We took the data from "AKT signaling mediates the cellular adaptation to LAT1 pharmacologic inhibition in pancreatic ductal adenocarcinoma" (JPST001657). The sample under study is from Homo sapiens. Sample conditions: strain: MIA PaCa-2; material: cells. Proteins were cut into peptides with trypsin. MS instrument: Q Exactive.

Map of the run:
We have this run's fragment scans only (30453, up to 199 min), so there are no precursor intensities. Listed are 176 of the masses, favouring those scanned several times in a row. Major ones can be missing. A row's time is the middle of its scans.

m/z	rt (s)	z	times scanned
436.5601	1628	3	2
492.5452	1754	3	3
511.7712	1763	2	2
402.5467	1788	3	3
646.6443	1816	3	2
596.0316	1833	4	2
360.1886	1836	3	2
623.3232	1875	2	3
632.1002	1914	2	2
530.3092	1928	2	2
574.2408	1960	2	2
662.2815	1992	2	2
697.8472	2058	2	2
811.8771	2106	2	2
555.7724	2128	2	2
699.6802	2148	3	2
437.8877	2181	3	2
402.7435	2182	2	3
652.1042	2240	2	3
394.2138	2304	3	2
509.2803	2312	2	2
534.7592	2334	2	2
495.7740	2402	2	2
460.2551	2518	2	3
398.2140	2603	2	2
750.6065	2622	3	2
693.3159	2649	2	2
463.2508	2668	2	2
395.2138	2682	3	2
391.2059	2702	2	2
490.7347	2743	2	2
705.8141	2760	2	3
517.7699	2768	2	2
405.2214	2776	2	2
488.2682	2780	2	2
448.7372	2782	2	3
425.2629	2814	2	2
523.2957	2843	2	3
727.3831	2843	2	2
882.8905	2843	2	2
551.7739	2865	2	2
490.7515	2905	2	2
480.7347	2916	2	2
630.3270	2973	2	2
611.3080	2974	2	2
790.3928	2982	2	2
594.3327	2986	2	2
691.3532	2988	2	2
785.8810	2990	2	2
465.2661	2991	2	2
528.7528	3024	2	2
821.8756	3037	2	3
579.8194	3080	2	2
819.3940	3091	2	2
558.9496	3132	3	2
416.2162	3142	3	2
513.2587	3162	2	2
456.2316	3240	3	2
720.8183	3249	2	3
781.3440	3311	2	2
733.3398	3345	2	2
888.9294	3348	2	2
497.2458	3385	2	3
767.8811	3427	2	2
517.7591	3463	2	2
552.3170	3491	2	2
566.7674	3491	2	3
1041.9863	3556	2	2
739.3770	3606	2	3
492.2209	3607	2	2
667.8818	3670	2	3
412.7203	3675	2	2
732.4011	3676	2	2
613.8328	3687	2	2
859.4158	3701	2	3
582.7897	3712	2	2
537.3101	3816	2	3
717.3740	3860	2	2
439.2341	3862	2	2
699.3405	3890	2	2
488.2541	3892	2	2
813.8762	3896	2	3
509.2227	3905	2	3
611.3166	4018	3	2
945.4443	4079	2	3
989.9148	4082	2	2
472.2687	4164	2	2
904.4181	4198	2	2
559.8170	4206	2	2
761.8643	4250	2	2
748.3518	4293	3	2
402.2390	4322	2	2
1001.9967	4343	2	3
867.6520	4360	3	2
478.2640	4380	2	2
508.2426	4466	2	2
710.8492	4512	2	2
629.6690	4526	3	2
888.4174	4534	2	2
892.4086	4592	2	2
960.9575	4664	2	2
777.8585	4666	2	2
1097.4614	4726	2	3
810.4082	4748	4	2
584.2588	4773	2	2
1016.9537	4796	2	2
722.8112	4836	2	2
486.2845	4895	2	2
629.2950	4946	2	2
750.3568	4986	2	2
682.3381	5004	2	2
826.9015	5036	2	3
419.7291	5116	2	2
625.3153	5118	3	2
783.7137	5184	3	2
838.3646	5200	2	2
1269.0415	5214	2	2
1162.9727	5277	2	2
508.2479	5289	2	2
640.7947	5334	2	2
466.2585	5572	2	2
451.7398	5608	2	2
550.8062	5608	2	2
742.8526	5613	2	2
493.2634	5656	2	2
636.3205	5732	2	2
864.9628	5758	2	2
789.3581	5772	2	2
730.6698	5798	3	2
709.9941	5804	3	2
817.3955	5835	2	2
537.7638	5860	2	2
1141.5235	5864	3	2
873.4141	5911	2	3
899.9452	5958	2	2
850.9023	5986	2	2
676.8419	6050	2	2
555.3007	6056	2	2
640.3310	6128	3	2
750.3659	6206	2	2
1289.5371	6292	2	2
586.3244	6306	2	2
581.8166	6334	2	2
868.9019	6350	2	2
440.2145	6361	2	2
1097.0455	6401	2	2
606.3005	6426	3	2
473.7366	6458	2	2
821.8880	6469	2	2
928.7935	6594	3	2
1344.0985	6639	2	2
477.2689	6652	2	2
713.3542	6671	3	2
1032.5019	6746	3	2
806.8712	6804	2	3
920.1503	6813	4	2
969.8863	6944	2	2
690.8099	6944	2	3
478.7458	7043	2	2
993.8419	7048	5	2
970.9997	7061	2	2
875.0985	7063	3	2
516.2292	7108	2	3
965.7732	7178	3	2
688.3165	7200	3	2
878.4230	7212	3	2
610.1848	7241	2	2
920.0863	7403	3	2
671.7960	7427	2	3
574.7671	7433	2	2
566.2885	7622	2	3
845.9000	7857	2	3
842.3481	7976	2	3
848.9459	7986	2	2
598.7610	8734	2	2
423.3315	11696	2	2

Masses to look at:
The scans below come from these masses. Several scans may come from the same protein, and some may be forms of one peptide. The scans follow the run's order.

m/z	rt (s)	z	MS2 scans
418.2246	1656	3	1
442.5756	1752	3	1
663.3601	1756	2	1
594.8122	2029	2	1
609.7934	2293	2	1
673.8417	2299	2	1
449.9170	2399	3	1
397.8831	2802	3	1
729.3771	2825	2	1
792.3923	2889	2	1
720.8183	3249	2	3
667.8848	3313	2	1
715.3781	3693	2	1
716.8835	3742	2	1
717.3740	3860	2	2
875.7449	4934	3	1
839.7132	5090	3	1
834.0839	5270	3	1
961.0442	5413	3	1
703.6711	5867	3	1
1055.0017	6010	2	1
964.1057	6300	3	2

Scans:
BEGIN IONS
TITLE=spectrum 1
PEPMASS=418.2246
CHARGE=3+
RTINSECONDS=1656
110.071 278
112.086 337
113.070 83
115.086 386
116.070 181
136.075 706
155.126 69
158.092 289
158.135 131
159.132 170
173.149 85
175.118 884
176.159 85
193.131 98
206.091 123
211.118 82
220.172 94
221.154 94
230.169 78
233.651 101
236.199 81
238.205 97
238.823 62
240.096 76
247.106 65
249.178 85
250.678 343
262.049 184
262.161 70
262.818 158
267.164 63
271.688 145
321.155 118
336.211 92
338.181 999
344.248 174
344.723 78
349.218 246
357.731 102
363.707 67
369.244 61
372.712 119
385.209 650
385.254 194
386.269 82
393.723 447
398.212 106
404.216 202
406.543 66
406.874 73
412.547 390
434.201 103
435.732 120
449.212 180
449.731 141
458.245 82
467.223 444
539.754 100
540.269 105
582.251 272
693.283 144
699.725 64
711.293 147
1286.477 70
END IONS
Peptide matches:
1. [TMT6plex]-RREDEYR 0.99
Peak assignments:
- immonium R-NH3, 112.086
- immonium Y, 136.075
- y1-NH3+, 158.092
- y1+, 175.118
- cleaved tag, 230.169
- b2++, 271.688
- y2-NH3+, 321.155
- b3++, 336.211
- y2+, 338.181
- b4-NH3++, 385.209
- b1+, 386.269
- b4++, 393.723
- parent-NH3+++, 412.547
- y6++, 434.201
- y3-H2O+, 449.212
- b5-NH3++, 449.731
- b5++, 458.245
- y3+, 467.223
- y4+, 582.251
- y5-H2O+, 693.283
- y5+, 711.293

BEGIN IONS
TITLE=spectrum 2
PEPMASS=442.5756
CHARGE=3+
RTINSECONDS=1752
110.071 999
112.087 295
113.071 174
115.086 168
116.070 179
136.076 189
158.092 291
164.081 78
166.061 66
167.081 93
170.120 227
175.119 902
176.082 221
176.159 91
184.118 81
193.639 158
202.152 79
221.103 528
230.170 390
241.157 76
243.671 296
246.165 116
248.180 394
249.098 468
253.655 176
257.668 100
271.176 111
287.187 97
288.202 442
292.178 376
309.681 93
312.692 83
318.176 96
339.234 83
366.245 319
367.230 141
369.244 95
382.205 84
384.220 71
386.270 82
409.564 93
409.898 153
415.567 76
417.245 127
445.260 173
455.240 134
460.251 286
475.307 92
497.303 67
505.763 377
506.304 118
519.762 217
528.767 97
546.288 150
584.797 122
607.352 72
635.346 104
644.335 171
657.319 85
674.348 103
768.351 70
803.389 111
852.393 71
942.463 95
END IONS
Peptide matches:
1. [TMT6plex]-HREQEELR 0.99
Peak assignments:
- immonium H, 110.071
- immonium R-NH3, 112.087
- y1-NH3+, 158.092
- y1+, 175.119
- b1++, 184.118
- cleaved tag, 230.170
- b2-NH3++, 253.655
- y2-NH3+, 271.176
- y2+, 288.202
- b3-NH3++, 318.176
- a1+, 339.234
- b1+, 367.230
- b4-NH3++, 382.205
- y3+, 417.245
- b5++, 455.240
- b2-NH3+, 506.304
- b6++, 519.762
- y4+, 546.288
- b3-NH3+, 635.346
- y5-NH3+, 657.319
- y5+, 674.348
- y6+, 803.389
- y7-NH3+, 942.463

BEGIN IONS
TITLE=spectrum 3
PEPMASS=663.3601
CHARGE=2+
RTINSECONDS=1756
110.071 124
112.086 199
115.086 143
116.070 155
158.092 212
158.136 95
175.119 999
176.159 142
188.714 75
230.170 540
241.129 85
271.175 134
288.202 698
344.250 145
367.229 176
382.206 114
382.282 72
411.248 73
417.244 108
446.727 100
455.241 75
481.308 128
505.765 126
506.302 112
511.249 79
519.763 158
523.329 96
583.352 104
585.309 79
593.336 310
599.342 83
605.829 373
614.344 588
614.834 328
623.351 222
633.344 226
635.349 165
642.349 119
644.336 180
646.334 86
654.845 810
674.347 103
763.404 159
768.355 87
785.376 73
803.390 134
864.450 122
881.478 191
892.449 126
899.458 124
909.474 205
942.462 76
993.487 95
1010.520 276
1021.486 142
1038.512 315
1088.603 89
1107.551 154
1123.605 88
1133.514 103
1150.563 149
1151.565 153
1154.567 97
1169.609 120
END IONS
Same neutral mass as scan 2, at another charge and at about the same time. Shared peaks include that scan's b1+, b5++, b6++, y1+, y2+, y3+, y5+ and y6+.
Peptide matches:
1. [TMT6plex]-HREQEELR 0.99
Peak assignments:
- immonium H, 110.071
- immonium R-NH3, 112.086
- y1-NH3+, 158.092
- y1+, 175.119
- cleaved tag, 230.170
- y2-NH3+, 271.175
- y2+, 288.202
- b1+, 367.229
- b4-NH3++, 382.206
- y3+, 417.244
- b5-NH3++, 446.727
- b5++, 455.241
- b2-NH3+, 506.302
- b6-NH3++, 511.249
- b6++, 519.763
- b2+, 523.329
- b3-NH3+, 635.349
- parent-NH3++, 654.845
- y5+, 674.347
- b4-NH3+, 763.404
- y6-H2O+, 785.376
- y6+, 803.390
- a5+, 881.478
- b5-NH3+, 892.449
- b5+, 909.474
- y7-NH3+, 942.462
- a6+, 1010.520
- b6-NH3+, 1021.486
- b6+, 1038.512

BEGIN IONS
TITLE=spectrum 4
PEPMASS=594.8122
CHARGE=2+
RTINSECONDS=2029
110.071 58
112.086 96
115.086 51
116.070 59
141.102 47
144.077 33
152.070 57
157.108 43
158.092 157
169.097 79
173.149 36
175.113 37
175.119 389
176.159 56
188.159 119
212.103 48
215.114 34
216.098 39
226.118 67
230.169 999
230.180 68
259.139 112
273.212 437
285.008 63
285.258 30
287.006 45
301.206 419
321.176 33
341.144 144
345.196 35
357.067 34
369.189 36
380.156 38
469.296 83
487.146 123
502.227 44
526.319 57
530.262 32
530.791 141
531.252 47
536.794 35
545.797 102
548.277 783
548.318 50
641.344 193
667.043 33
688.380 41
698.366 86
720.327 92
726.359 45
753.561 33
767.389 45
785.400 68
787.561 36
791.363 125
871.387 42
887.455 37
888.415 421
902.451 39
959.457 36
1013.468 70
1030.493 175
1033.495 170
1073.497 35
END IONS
Peptide matches:
1. [TMT6plex]-APAGDGSQTR 0.99
Peak assignments:
- immonium R-NH3, 112.086
- int. PA-CO, 141.102
- y1-H2O+, 157.108
- y1-NH3+, 158.092
- int. PA, 169.097
- y1+, 175.119
- int. SQ, 216.098
- int. PAG, 226.118
- cleaved tag, 230.169
- y2-NH3+, 259.139
- a1+, 273.212
- b1+, 301.206
- int. PAGD, 341.144
- b3+, 469.296
- b4+, 526.319
- y5-H2O+, 530.262
- y5-NH3+, 531.252
- y5+, 548.277
- b5+, 641.344
- b6+, 698.366
- y7+, 720.327
- b7-H2O+, 767.389
- b7+, 785.400
- y8+, 791.363
- y9-NH3+, 871.387
- y9+, 888.415

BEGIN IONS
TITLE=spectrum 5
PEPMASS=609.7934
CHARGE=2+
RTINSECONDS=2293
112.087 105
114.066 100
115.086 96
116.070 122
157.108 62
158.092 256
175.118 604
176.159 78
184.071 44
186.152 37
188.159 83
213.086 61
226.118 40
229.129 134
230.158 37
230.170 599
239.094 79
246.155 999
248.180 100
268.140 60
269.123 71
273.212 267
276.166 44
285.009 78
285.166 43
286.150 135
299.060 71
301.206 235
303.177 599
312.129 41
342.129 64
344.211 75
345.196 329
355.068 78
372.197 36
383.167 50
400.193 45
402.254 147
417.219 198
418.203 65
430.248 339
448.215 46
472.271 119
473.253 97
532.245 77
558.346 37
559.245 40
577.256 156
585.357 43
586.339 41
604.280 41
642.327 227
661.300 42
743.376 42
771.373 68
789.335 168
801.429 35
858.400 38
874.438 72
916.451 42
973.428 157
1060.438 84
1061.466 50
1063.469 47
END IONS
Peptide matches:
1. [TMT6plex]-AEPDESN[Deamidated]AR 0.99
Peak assignments:
- immonium R-NH3, 112.087
- y1-H2O+, 157.108
- y1-NH3+, 158.092
- y1+, 175.118
- int. PD, 213.086
- y2-NH3+, 229.129
- cleaved tag, 230.170
- y2+, 246.155
- a1+, 273.212
- b1+, 301.206
- int. EPD, 342.129
- a2+, 402.254
- b2+, 430.248
- y4+, 448.215
- y5-H2O+, 559.245
- y5+, 577.256
- b4+, 642.327
- a5+, 743.376
- b5+, 771.373
- y7+, 789.335
- b6+, 858.400
- b7+, 973.428

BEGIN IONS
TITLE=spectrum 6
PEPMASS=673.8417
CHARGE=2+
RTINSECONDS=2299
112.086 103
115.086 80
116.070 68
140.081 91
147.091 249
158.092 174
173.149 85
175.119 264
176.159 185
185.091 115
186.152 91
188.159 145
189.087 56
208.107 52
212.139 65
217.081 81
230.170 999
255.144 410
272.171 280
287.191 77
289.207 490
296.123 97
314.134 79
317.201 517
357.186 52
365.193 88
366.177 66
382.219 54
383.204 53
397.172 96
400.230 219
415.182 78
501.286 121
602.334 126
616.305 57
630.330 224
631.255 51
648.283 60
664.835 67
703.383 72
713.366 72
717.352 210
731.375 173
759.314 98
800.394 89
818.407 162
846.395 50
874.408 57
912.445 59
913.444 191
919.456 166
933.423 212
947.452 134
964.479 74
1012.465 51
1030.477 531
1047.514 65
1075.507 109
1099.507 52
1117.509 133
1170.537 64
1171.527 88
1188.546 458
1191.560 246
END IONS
Peptide matches:
1. [TMT6plex]-SPSETSEQPR 0.99
Peak assignments:
- immonium R-NH3, 112.086
- y1-NH3+, 158.092
- y1+, 175.119
- int. PS, 185.091
- int. TS, 189.087
- int. SE, 217.081
- cleaved tag, 230.170
- y2-NH3+, 255.144
- y2+, 272.171
- a1+, 289.207
- int. PSE-H2O, 296.123
- int. PSE, 314.134
- b1+, 317.201
- y3-H2O+, 382.219
- y3-NH3+, 383.204
- y3+, 400.230
- int. PSET, 415.182
- b3+, 501.286
- a4+, 602.334
- y5+, 616.305
- b4+, 630.330
- int. PSETSE, 631.255
- parent-H2O++, 664.835
- a5+, 703.383
- b5-H2O+, 713.366
- y6+, 717.352
- b5+, 731.375
- b6-H2O+, 800.394
- b6+, 818.407
- y7+, 846.395
- a7+, 919.456
- y8+, 933.423
- b7+, 947.452
- y9-H2O+, 1012.465
- y9+, 1030.477
- a8+, 1047.514
- b8+, 1075.507

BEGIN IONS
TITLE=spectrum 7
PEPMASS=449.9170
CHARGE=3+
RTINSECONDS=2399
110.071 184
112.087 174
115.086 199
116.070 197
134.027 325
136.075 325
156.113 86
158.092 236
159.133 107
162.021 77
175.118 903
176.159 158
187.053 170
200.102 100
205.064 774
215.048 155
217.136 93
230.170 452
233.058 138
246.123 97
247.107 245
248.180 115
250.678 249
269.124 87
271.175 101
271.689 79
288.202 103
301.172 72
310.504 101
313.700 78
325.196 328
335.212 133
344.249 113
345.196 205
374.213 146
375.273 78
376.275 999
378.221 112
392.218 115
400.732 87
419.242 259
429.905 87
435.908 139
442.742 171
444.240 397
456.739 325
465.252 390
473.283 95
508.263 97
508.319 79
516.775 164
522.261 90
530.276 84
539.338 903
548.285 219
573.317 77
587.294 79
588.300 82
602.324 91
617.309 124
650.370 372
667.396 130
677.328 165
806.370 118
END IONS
Peptide matches:
1. [TMT6plex]-RREEEMIR 0.99
Peak assignments:
- immonium R-NH3, 112.087
- y1-NH3+, 158.092
- y1+, 175.118
- cleaved tag, 230.170
- y2-NH3+, 271.175
- b2++, 271.689
- y2+, 288.202
- b4-NH3++, 392.218
- b4++, 400.732
- y3+, 419.242
- parent-NH3+++, 444.240
- b5-NH3++, 456.739
- b5++, 465.252
- b6-NH3++, 522.261
- y4-H2O+, 530.276
- y4+, 548.285
- y5+, 677.328
- y6+, 806.370

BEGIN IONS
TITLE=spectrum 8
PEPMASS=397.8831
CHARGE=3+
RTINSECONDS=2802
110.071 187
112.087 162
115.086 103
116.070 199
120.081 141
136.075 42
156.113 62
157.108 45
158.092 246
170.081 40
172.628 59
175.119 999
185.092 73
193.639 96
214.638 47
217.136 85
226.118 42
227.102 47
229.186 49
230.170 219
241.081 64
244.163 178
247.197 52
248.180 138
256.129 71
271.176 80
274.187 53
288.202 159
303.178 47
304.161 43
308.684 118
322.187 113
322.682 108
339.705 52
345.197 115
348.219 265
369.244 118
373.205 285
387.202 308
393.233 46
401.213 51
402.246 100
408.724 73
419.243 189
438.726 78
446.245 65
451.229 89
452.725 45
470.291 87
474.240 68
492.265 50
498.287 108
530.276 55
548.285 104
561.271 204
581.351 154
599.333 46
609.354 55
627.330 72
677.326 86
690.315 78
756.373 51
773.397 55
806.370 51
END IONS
Against scan 7, the neutral mass is about 156.10 Da lighter. Recurring here: that scan's y1+, y2+, y3+, y4+, y5+ and y6+. Moved by the same mass, divided by the ion's charge: that scan's b2++ to 193.639 (b1++ here), b4++ to 322.682 (b3++ here), b5++ to 387.202 (b4++ here).
Peptide matches:
1. [TMT6plex]-REEEMIR 0.99
Peak assignments:
- immonium R-NH3, 112.087
- y1-H2O+, 157.108
- y1-NH3+, 158.092
- y1+, 175.119
- b1++, 193.639
- cleaved tag, 230.170
- y2-NH3+, 271.176
- y2+, 288.202
- b3++, 322.682
- b4++, 387.202
- y3+, 419.243
- b5++, 452.725
- b2-NH3+, 498.287
- y4-H2O+, 530.276
- y4+, 548.285
- b3-NH3+, 627.330
- y5+, 677.326
- b4-NH3+, 756.373
- b4+, 773.397
- y6+, 806.370

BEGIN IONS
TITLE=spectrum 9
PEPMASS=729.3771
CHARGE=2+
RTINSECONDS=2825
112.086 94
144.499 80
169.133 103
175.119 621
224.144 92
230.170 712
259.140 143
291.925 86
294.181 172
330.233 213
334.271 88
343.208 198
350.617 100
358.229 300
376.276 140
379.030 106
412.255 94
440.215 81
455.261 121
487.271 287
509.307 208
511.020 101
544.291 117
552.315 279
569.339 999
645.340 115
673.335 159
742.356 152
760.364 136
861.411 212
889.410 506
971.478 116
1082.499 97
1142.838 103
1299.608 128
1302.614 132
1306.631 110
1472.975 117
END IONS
Peptide matches:
1. [TMT6plex]-QEGESEPPVTR 0.99
Peak assignments:
- immonium R-NH3, 112.086
- y1+, 175.119
- cleaved tag, 230.170
- y2-NH3+, 259.140
- int. PPV, 294.181
- a1+, 330.233
- b1+, 358.229
- y4-NH3+, 455.261
- b2+, 487.271
- b3+, 544.291
- y5-NH3+, 552.315
- y5+, 569.339
- a4+, 645.340
- b4+, 673.335
- b5-H2O+, 742.356
- b5+, 760.364
- a6+, 861.411
- b6+, 889.410
- y9+, 971.478

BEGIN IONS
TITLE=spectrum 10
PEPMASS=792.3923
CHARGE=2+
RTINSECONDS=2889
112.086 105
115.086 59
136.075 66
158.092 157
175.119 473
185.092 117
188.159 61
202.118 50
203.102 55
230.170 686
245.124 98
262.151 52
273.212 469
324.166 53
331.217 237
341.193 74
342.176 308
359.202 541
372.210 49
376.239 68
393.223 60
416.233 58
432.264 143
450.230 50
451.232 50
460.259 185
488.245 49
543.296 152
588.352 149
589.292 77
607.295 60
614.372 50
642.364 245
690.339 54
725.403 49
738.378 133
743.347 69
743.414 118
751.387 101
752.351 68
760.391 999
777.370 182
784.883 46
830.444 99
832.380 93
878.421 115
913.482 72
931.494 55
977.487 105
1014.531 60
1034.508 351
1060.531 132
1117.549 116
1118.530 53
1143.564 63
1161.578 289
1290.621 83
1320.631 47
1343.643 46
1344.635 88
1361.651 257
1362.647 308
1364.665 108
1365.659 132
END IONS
Peptide matches:
1. [TMT6plex]-ETM[Oxidation]VTSTTEPSR 0.95
Peak assignments:
- immonium R-NH3, 112.086
- y1-NH3+, 158.092
- y1+, 175.119
- cleaved tag, 230.170
- y2-NH3+, 245.124
- y2+, 262.151
- a1+, 331.217
- y3-H2O+, 341.193
- y3-NH3+, 342.176
- y3+, 359.202
- a2+, 432.264
- b2+, 460.259
- y4+, 488.245
- b3-CH4SO+, 543.296
- y5+, 589.292
- b3+, 607.295
- b4-CH4SO+, 642.364
- y6+, 690.339
- b5-CH4SO+, 743.414
- parent-CH4SO++, 760.391
- y7+, 777.370
- b6-CH4SO+, 830.444
- y8+, 878.421
- b7-CH4SO+, 931.494
- y9+, 977.487
- y11-CH4SO+, 1161.578

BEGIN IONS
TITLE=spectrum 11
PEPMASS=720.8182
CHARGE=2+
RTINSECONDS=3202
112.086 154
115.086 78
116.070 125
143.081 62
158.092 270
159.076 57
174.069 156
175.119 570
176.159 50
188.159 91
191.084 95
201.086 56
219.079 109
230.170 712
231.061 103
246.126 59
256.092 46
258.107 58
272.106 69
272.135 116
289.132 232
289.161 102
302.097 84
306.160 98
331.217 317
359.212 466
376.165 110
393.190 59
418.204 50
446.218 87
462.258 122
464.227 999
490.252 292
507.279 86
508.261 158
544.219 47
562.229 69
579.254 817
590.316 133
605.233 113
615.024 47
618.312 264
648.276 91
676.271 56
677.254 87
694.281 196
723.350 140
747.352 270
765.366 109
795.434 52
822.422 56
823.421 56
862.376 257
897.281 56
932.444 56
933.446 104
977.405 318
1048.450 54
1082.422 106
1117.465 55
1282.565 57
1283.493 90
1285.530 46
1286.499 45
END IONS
Peptide matches:
1. [TMT6plex]-EMQEN[Deamidated]DASMR 0.99
Peak assignments:
- immonium R-NH3, 112.086
- y1-NH3+, 158.092
- int. AS, 159.076
- y1+, 175.119
- int. SM-CO, 191.084
- int. SM, 219.079
- cleaved tag, 230.170
- int. N[Deamidated]D, 231.061
- int. QE, 258.107
- y2-NH3+, 289.132
- int. N[Deamidated]DA, 302.097
- y2+, 306.160
- a1+, 331.217
- b1+, 359.212
- y3-NH3+, 376.165
- y3+, 393.190
- y4-H2O+, 446.218
- a2+, 462.258
- y4+, 464.227
- b2+, 490.252
- y5-NH3+, 562.229
- y5+, 579.254
- a3+, 590.316
- b3+, 618.312
- y6-H2O+, 676.271
- y6-NH3+, 677.254
- y6+, 694.281
- b4+, 747.352
- b5+, 862.376
- b6+, 977.405
- b7+, 1048.450
- y9+, 1082.422
- b8-H2O+, 1117.465

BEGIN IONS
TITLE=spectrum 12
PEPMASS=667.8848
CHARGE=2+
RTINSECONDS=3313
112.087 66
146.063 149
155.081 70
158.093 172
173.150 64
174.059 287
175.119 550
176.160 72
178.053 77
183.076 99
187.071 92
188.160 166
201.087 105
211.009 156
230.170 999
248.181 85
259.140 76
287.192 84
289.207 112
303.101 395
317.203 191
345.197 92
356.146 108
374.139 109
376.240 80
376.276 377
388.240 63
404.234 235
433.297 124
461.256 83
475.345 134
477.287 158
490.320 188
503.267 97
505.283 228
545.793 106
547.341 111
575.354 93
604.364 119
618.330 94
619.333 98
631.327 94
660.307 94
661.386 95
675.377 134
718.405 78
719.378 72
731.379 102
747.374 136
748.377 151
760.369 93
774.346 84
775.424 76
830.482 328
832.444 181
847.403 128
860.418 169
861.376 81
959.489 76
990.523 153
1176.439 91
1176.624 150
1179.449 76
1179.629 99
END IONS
Peptide matches:
1. [TMT6plex]-SSTPEEVK[TMT6plex] 0.80
2. something unlisted 0.20
Peak assignments:
- cleaved tag, 230.170
- a1+, 289.207
- b1+, 317.203
- int. PEE, 356.146
- a2+, 376.240
- y1+, 376.276
- b2+, 404.234
- y2+, 475.345
- a3+, 477.287
- b3+, 505.283
- b5+, 731.379
- y5+, 830.482
- b6+, 860.418
- b7+, 959.489

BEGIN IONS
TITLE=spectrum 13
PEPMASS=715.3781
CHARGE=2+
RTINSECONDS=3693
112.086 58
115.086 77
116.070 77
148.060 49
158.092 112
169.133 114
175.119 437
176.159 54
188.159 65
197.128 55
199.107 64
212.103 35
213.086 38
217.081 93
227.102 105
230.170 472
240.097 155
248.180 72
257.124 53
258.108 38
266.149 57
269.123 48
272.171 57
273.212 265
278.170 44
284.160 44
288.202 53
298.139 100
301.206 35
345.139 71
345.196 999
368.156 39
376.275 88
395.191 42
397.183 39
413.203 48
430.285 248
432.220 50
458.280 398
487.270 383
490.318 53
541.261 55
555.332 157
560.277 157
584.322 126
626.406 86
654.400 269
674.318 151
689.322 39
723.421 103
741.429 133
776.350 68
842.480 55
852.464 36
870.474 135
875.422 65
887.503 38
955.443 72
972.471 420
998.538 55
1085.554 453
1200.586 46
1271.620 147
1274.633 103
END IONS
Peptide matches:
1. [TMT6plex]-DLPVSEQQER 0.99
Peak assignments:
- immonium R-NH3, 112.086
- y1-NH3+, 158.092
- int. PV-CO, 169.133
- y1+, 175.119
- int. PV, 197.128
- int. SE, 217.081
- cleaved tag, 230.170
- int. EQ-H2O, 240.097
- int. QQ, 257.124
- int. EQ, 258.108
- int. PVS-H2O, 266.149
- int. PVS, 284.160
- int. SEQ, 345.139
- b1+, 345.196
- int. PVSE, 413.203
- a2+, 430.285
- y3+, 432.220
- b2+, 458.280
- int. PVSEQ, 541.261
- b3+, 555.332
- y4+, 560.277
- a4+, 626.406
- b4+, 654.400
- y5+, 689.322
- b5-H2O+, 723.421
- b5+, 741.429
- y6+, 776.350
- a6+, 842.480
- b6-H2O+, 852.464
- b6+, 870.474
- y7+, 875.422
- y8-NH3+, 955.443
- y8+, 972.471
- b7+, 998.538
- y9+, 1085.554

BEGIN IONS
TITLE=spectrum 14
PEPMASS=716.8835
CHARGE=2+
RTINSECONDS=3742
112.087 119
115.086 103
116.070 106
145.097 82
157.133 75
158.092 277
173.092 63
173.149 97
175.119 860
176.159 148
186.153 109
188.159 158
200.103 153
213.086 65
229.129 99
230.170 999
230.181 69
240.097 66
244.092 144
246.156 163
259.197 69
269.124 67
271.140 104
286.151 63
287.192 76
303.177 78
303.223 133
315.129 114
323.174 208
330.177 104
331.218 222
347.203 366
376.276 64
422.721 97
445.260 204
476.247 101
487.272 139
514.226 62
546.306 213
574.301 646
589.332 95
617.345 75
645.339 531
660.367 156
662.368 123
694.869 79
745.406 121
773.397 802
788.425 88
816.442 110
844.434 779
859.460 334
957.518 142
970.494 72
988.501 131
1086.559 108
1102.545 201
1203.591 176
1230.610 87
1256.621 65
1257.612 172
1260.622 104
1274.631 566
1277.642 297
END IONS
Peptide matches:
1. [TMT6plex]-TNEAQAIETAR 0.99
Peak assignments:
- immonium R-NH3, 112.087
- int. TA-CO, 145.097
- y1-NH3+, 158.092
- int. TA, 173.092
- y1+, 175.119
- int. AQ, 200.103
- y2-NH3+, 229.129
- cleaved tag, 230.170
- int. NE, 244.092
- y2+, 246.156
- int. AQA, 271.140
- a1+, 303.223
- int. NEA, 315.129
- y3-NH3+, 330.177
- b1+, 331.218
- y3+, 347.203
- b2+, 445.260
- y4+, 476.247
- a3+, 546.306
- b3+, 574.301
- y5+, 589.332
- a4+, 617.345
- b4+, 645.339
- y6+, 660.367
- a5+, 745.406
- b5+, 773.397
- y7+, 788.425
- a6+, 816.442
- b6+, 844.434
- y8+, 859.460
- b7+, 957.518
- y9-H2O+, 970.494
- y9+, 988.501
- b8+, 1086.559
- y10+, 1102.545

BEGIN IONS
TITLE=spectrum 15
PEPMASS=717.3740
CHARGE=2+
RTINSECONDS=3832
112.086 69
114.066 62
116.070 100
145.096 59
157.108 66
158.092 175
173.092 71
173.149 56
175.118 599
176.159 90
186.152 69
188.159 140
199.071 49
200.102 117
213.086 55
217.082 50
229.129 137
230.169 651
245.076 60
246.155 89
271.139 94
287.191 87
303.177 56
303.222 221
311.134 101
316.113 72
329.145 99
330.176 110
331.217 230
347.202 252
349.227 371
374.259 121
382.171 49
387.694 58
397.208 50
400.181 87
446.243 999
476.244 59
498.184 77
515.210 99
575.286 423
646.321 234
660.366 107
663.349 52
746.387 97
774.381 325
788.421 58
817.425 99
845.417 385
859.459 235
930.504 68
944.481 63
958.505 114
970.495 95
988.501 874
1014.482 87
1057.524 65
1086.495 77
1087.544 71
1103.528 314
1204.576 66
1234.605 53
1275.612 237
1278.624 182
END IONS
Relative to scan 14, the neutral mass is about 0.98 Da heavier. Shared peaks include that scan's y1+, y2+, y3+, y4+, y6+, y7+, y8+ and y9+. Moved by the same mass: that scan's b2+ to 446.243, b3+ to 575.286, b4+ to 646.321, b5+ to 774.381, b6+ to 845.417.
Peptide matches:
1. [TMT6plex]-TN[Deamidated]EAQAIETAR 0.99
Peak assignments:
- immonium R-NH3, 112.086
- int. TA-CO, 145.096
- y1-H2O+, 157.108
- y1-NH3+, 158.092
- int. TA, 173.092
- y1+, 175.118
- int. AQ, 200.102
- int. N[Deamidated]E-CO, 217.082
- y2-NH3+, 229.129
- cleaved tag, 230.169
- int. N[Deamidated]E, 245.076
- y2+, 246.155
- int. AQA, 271.139
- a1+, 303.222
- int. EAQ-H2O, 311.134
- int. N[Deamidated]EA, 316.113
- int. EAQ, 329.145
- y3-NH3+, 330.176
- b1+, 331.217
- y3+, 347.202
- int. EAQA, 400.181
- b2+, 446.243
- y4+, 476.244
- b3+, 575.286
- b4+, 646.321
- y6+, 660.366
- a5+, 746.387
- b5+, 774.381
- y7+, 788.421
- a6+, 817.425
- b6+, 845.417
- y8+, 859.459
- a7+, 930.504
- b7+, 958.505
- y9-H2O+, 970.495
- y9+, 988.501
- y10-NH3+, 1086.495
- b8+, 1087.544
- y10+, 1103.528

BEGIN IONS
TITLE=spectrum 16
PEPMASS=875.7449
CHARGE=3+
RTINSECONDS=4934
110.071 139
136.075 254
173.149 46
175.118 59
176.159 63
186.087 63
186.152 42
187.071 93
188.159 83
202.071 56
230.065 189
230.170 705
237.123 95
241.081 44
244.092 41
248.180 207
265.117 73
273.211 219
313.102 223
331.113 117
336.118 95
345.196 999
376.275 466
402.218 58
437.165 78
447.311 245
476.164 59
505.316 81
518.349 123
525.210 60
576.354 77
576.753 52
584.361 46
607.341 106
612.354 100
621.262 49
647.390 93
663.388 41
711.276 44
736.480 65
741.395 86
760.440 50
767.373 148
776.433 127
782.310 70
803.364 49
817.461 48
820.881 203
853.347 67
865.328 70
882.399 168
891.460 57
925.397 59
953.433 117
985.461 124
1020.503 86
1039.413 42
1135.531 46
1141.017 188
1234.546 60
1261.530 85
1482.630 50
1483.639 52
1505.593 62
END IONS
Peptide matches:
1. [TMT6plex]-N[Deamidated]GPLEEDGERYDEDEEAAK[TMT6plex] 0.99
Peak assignments:
- immonium Y, 136.075
- int. GE, 187.071
- cleaved tag, 230.170
- b1+, 345.196
- y1+, 376.275
- b2+, 402.218
- y2+, 447.311
- y3+, 518.349
- a4+, 584.361
- b4+, 612.354
- y4+, 647.390
- b5+, 741.395
- y5+, 776.433
- b12++, 803.364
- y12++, 820.881
- y6+, 891.460
- b14++, 925.397
- b7+, 985.461
- y7+, 1020.503
- y8+, 1135.531
- y18++, 1141.017

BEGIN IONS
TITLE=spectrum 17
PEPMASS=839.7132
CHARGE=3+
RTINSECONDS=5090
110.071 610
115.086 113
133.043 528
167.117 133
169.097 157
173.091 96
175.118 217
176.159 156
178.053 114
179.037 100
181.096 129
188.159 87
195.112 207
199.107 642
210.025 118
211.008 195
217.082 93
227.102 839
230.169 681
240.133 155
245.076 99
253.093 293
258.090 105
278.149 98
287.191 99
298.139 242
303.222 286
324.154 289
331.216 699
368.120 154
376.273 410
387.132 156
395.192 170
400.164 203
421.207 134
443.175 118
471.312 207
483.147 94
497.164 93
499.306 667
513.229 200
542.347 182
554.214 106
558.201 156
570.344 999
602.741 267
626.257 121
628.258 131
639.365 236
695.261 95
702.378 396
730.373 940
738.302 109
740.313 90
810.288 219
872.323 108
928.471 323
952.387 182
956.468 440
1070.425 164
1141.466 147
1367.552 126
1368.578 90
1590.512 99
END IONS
Peptide matches:
1. [TMT6plex]-TPAAC[Carbamidomethyl]PEPPPEAPTEDDHDEL 0.99
Peak assignments:
- immonium H, 110.071
- immonium C(cam), 133.043
- cleaved tag, 230.169
- int. PAA, 240.133
- int. PEA, 298.139
- a1+, 303.222
- int. PEP, 324.154
- b1+, 331.216
- int. DDH, 368.120
- int. C[Carbamidomethyl]PE, 387.132
- int. PPEA, 395.192
- int. PAAC[Carbamidomethyl], 400.164
- int. PEPP, 421.207
- int. PTED, 443.175
- a3+, 471.312
- int. DDHD, 483.147
- int. EDDH, 497.164
- b3+, 499.306
- y4+, 513.229
- a4+, 542.347
- int. PTEDD, 558.201
- b4+, 570.344
- int. PAAC[Carbamidomethyl]PE, 626.257
- y5+, 628.258
- int. PTEDDH, 695.261
- a5+, 702.378
- b5+, 730.373
- y7+, 872.323
- a7+, 928.471
- b7+, 956.468
- y9+, 1070.425
- y10+, 1141.466
- y12+, 1367.552

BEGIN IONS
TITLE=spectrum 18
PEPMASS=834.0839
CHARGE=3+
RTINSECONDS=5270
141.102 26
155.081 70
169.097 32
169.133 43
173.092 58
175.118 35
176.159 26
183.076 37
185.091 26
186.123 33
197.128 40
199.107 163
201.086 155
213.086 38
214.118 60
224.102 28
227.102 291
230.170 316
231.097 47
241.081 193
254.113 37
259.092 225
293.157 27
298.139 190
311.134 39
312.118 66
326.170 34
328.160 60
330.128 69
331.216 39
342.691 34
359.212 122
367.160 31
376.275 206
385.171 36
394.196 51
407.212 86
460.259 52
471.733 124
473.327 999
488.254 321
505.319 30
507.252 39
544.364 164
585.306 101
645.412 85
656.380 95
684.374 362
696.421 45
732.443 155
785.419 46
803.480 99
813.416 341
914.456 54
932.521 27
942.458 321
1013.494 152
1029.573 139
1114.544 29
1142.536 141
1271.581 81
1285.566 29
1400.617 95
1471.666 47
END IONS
Peptide matches:
1. [TMT6plex]-EEPVEEAEEEAPEASTAPK[TMT6plex] 0.99
Peak assignments:
- int. AP-CO, 141.102
- int. TA-H2O, 155.081
- int. AP, 169.097
- int. PV-CO, 169.133
- int. TA, 173.092
- int. EA-H2O, 183.076
- int. PV, 197.128
- int. EP-CO, 199.107
- int. EA, 201.086
- int. EP, 227.102
- cleaved tag, 230.170
- int. EE-CO, 231.097
- int. EE-H2O, 241.081
- int. EE, 259.092
- int. EAP, 298.139
- int. EEA-H2O, 312.118
- int. EPV, 326.170
- int. EEA, 330.128
- a1+, 331.216
- b1+, 359.212
- y1+, 376.275
- int. PEAS, 385.171
- a2+, 460.259
- y2+, 473.327
- b2+, 488.254
- y3+, 544.364
- b3+, 585.306
- y4+, 645.412
- a4+, 656.380
- b4+, 684.374
- y5+, 732.443
- a5+, 785.419
- y6+, 803.480
- b5+, 813.416
- y7+, 932.521
- b6+, 942.458
- b7+, 1013.494
- y8+, 1029.573
- a8+, 1114.544
- b8+, 1142.536
- b9+, 1271.581
- b10+, 1400.617
- b11+, 1471.666

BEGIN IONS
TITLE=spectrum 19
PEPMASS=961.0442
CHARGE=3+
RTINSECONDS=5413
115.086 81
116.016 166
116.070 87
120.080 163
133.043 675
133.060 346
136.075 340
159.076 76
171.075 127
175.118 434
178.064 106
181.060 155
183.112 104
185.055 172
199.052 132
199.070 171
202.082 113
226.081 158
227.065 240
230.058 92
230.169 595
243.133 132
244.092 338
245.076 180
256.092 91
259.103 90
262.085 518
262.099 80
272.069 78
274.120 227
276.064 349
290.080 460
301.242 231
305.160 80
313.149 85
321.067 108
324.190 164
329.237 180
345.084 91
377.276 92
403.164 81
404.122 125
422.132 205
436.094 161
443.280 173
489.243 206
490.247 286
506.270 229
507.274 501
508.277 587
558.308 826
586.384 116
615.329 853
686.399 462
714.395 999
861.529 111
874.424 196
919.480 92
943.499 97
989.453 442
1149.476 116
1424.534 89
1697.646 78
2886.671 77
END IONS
Peptide matches:
1. [TMT6plex]-VNDGVC[Carbamidomethyl]DC[Carbamidomethyl]C[Carbamidomethyl]DGTDEYNSGVIC[Carbamidomethyl]EN 0.99
Peak assignments:
- immonium C(cam), 133.043
- y1+, 133.060
- immonium Y, 136.075
- cleaved tag, 230.169
- y2-H2O+, 244.092
- y2-NH3+, 245.076
- int. NSG, 259.103
- y2+, 262.099
- a1+, 301.242
- b1+, 329.237
- int. IC[Carbamidomethyl]E, 403.164
- y3-H2O+, 404.122
- y3+, 422.132
- int. C[Carbamidomethyl]DC[Carbamidomethyl], 436.094
- b2+, 443.280
- b3+, 558.308
- b4+, 615.329
- a5+, 686.399
- b5+, 714.395
- b6+, 874.424
- b7+, 989.453
- b8+, 1149.476
- b10+, 1424.534
- b13+, 1697.646

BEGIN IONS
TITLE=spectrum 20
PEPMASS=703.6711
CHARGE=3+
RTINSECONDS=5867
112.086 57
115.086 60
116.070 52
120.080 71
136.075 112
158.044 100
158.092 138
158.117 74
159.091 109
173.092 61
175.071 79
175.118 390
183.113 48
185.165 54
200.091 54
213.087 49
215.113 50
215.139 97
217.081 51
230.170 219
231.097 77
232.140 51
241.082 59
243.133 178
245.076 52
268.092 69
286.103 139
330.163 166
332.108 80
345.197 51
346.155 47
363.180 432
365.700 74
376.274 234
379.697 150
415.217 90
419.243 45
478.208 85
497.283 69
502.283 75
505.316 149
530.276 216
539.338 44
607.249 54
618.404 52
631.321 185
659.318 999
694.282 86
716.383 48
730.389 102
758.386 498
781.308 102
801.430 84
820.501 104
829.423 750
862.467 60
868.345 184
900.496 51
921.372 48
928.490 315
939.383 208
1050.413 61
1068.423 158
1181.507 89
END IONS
Peptide matches:
1. [TMT6plex]-N[Deamidated]GQEVAVLEASSSEDMGR 0.99
Peak assignments:
- immonium R-NH3, 112.086
- y1-NH3+, 158.092
- int. SS, 175.071
- y1+, 175.118
- y2-NH3+, 215.113
- int. LE-CO, 215.139
- int. SE, 217.081
- cleaved tag, 230.170
- y4-NH3++, 231.097
- y2+, 232.140
- int. LE, 243.133
- int. ED, 245.076
- int. SED, 332.108
- b1+, 345.197
- y3-NH3+, 346.155
- y3+, 363.180
- y4+, 478.208
- a3+, 502.283
- b3+, 530.276
- y5+, 607.249
- a4+, 631.321
- b4+, 659.318
- y6+, 694.282
- a5+, 730.389
- b5+, 758.386
- y7+, 781.308
- a6+, 801.430
- b6+, 829.423
- y8+, 868.345
- a7+, 900.496
- y9-H2O+, 921.372
- b7+, 928.490
- y9+, 939.383
- y10-H2O+, 1050.413
- y10+, 1068.423
- y11+, 1181.507

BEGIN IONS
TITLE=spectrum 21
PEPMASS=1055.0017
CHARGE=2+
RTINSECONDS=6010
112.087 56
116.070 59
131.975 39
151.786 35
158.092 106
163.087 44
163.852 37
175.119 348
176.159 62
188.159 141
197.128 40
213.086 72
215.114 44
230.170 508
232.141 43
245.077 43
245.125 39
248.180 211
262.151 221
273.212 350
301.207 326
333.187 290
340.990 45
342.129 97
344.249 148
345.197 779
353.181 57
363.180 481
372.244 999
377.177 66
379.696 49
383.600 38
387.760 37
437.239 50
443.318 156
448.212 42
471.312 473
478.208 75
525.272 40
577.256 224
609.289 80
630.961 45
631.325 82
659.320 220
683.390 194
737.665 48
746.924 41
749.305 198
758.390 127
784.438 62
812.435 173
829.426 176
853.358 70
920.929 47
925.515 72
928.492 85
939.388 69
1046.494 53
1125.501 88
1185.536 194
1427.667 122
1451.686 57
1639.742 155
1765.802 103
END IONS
The same neutral mass as scan 20, in a different charge state, but 2 min later. The peaks in common include that scan's b5+, b6+, b7+, y1+, y2+, y3+, y4+ and y9+.
Peptide matches:
1. [TMT6plex]-N[Deamidated]GQEVAVLEASSSEDMGR 0.98
Peak assignments:
- immonium R-NH3, 112.087
- y1-NH3+, 158.092
- y1+, 175.119
- y2-NH3+, 215.114
- cleaved tag, 230.170
- y2+, 232.141
- b1+, 345.197
- y3+, 363.180
- y4+, 478.208
- a4+, 631.325
- b4+, 659.320
- b5+, 758.390
- b6+, 829.426
- b7+, 928.492
- y9+, 939.388
- parent-NH3++, 1046.494

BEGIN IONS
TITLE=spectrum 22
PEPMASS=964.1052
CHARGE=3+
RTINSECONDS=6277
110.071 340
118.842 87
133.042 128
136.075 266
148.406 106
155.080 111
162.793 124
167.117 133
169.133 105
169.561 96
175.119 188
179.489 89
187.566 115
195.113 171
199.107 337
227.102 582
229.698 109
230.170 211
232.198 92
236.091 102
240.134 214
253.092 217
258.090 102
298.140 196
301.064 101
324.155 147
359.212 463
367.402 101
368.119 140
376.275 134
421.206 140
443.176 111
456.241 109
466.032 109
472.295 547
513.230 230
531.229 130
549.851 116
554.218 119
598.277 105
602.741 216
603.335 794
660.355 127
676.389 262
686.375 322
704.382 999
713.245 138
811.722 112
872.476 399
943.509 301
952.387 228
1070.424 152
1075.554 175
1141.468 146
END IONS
Relative to scan 17, this peptide measures about 373.18 Da heavier. Shared peaks include scan 17's y4+, y9+ and y10+. Moved by the same mass: that scan's b1+ to 704.382 (b4+ here), b3+ to 872.476 (b6+ here), b4+ to 943.509 (b7+ here).
Peptide matches:
1. [TMT6plex]-ELMTPAAC[Carbamidomethyl]PEPPPEAPTEDDHDEL 0.90
Peak assignments:
- immonium H, 110.071
- immonium C(cam), 133.042
- int. PP-CO, 167.117
- int. PP, 195.113
- int. TP, 199.107
- int. PE, 227.102
- cleaved tag, 230.170
- int. PAA, 240.134
- int. DH, 253.092
- int. C[Carbamidomethyl]P, 258.090
- int. PEA, 298.140
- int. PEP, 324.155
- b1+, 359.212
- int. DDH, 368.119
- int. PEPP, 421.206
- int. PTED, 443.176
- b2+, 472.295
- y4+, 513.230
- b3+, 603.335
- a4+, 676.389
- b4-H2O+, 686.375
- b4+, 704.382
- b6+, 872.476
- b7+, 943.509
- y9+, 1070.424
- y10+, 1141.468

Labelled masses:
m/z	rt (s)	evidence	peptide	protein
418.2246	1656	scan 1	[TMT6plex]-RREDEYR	CLPX
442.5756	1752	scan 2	[TMT6plex]-HREQEELR	PSPC1
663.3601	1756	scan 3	[TMT6plex]-HREQEELR	PSPC1
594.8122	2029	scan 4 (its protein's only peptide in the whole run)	[TMT6plex]-APAGDGSQTR	HAUS8 (rests on one peptide)
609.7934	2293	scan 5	[TMT6plex]-AEPDESN[Deamidated]AR	UBE2N (or a close relative)
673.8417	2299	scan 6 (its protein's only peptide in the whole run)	[TMT6plex]-SPSETSEQPR	PIP5K1C (rests on one peptide)
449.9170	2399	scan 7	[TMT6plex]-RREEEMIR	PSPC1
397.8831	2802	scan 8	[TMT6plex]-REEEMIR	PSPC1
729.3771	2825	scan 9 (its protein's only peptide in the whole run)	[TMT6plex]-QEGESEPPVTR	TRMT2A (rests on one peptide)
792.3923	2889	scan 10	[TMT6plex]-ETM[Oxidation]VTSTTEPSR	PRKCSH
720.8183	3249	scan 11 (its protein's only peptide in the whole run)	[TMT6plex]-EMQEN[Deamidated]DASMR	UQCRC1 (rests on one peptide)
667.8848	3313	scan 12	[TMT6plex]-SSTPEEVK[TMT6plex] (uncertain)	CFL1, if the peptide is right
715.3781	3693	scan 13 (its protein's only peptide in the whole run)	[TMT6plex]-DLPVSEQQER	PSMD13 (rests on one peptide)
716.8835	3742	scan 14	[TMT6plex]-TNEAQAIETAR	UBE2N (or a close relative)
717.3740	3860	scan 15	[TMT6plex]-TN[Deamidated]EAQAIETAR	UBE2N (or a close relative)
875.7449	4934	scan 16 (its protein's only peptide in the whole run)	[TMT6plex]-N[Deamidated]GPLEEDGERYDEDEEAAK[TMT6plex]	GYS1 (rests on one peptide)
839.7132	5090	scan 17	[TMT6plex]-TPAAC[Carbamidomethyl]PEPPPEAPTEDDHDEL	PRKCSH
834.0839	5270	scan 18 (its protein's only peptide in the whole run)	[TMT6plex]-EEPVEEAEEEAPEASTAPK[TMT6plex]	ZBTB21 (rests on one peptide)
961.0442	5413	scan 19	[TMT6plex]-VNDGVC[Carbamidomethyl]DC[Carbamidomethyl]C[Carbamidomethyl]DGTDEYNSGVIC[Carbamidomethyl]EN	PRKCSH
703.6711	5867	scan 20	[TMT6plex]-N[Deamidated]GQEVAVLEASSSEDMGR	AFAP1
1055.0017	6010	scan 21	[TMT6plex]-N[Deamidated]GQEVAVLEASSSEDMGR	AFAP1
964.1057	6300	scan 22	[TMT6plex]-ELMTPAAC[Carbamidomethyl]PEPPPEAPTEDDHDEL	PRKCSH

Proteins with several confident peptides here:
- Scans 2, 3, 7 and 8: 3 peptides of Paraspeckle component 1 (PSPC1, Q8WXF1). These scans cover residues 358-373 of its 523 residues.
- Scans 5, 14 and 15: 2 peptides of Ubiquitin-conjugating enzyme E2 N (UBE2N, P61088). These scans cover residues 25-33 and 131-141 of its 152 residues. Each could also come from a close relative.
- Scans 10, 17, 19 and 22: 4 peptides of Glucosidase 2 subunit beta (PRKCSH, P14314). These scans cover residues 92-114, 488-499 and 505-528 of its 528 residues.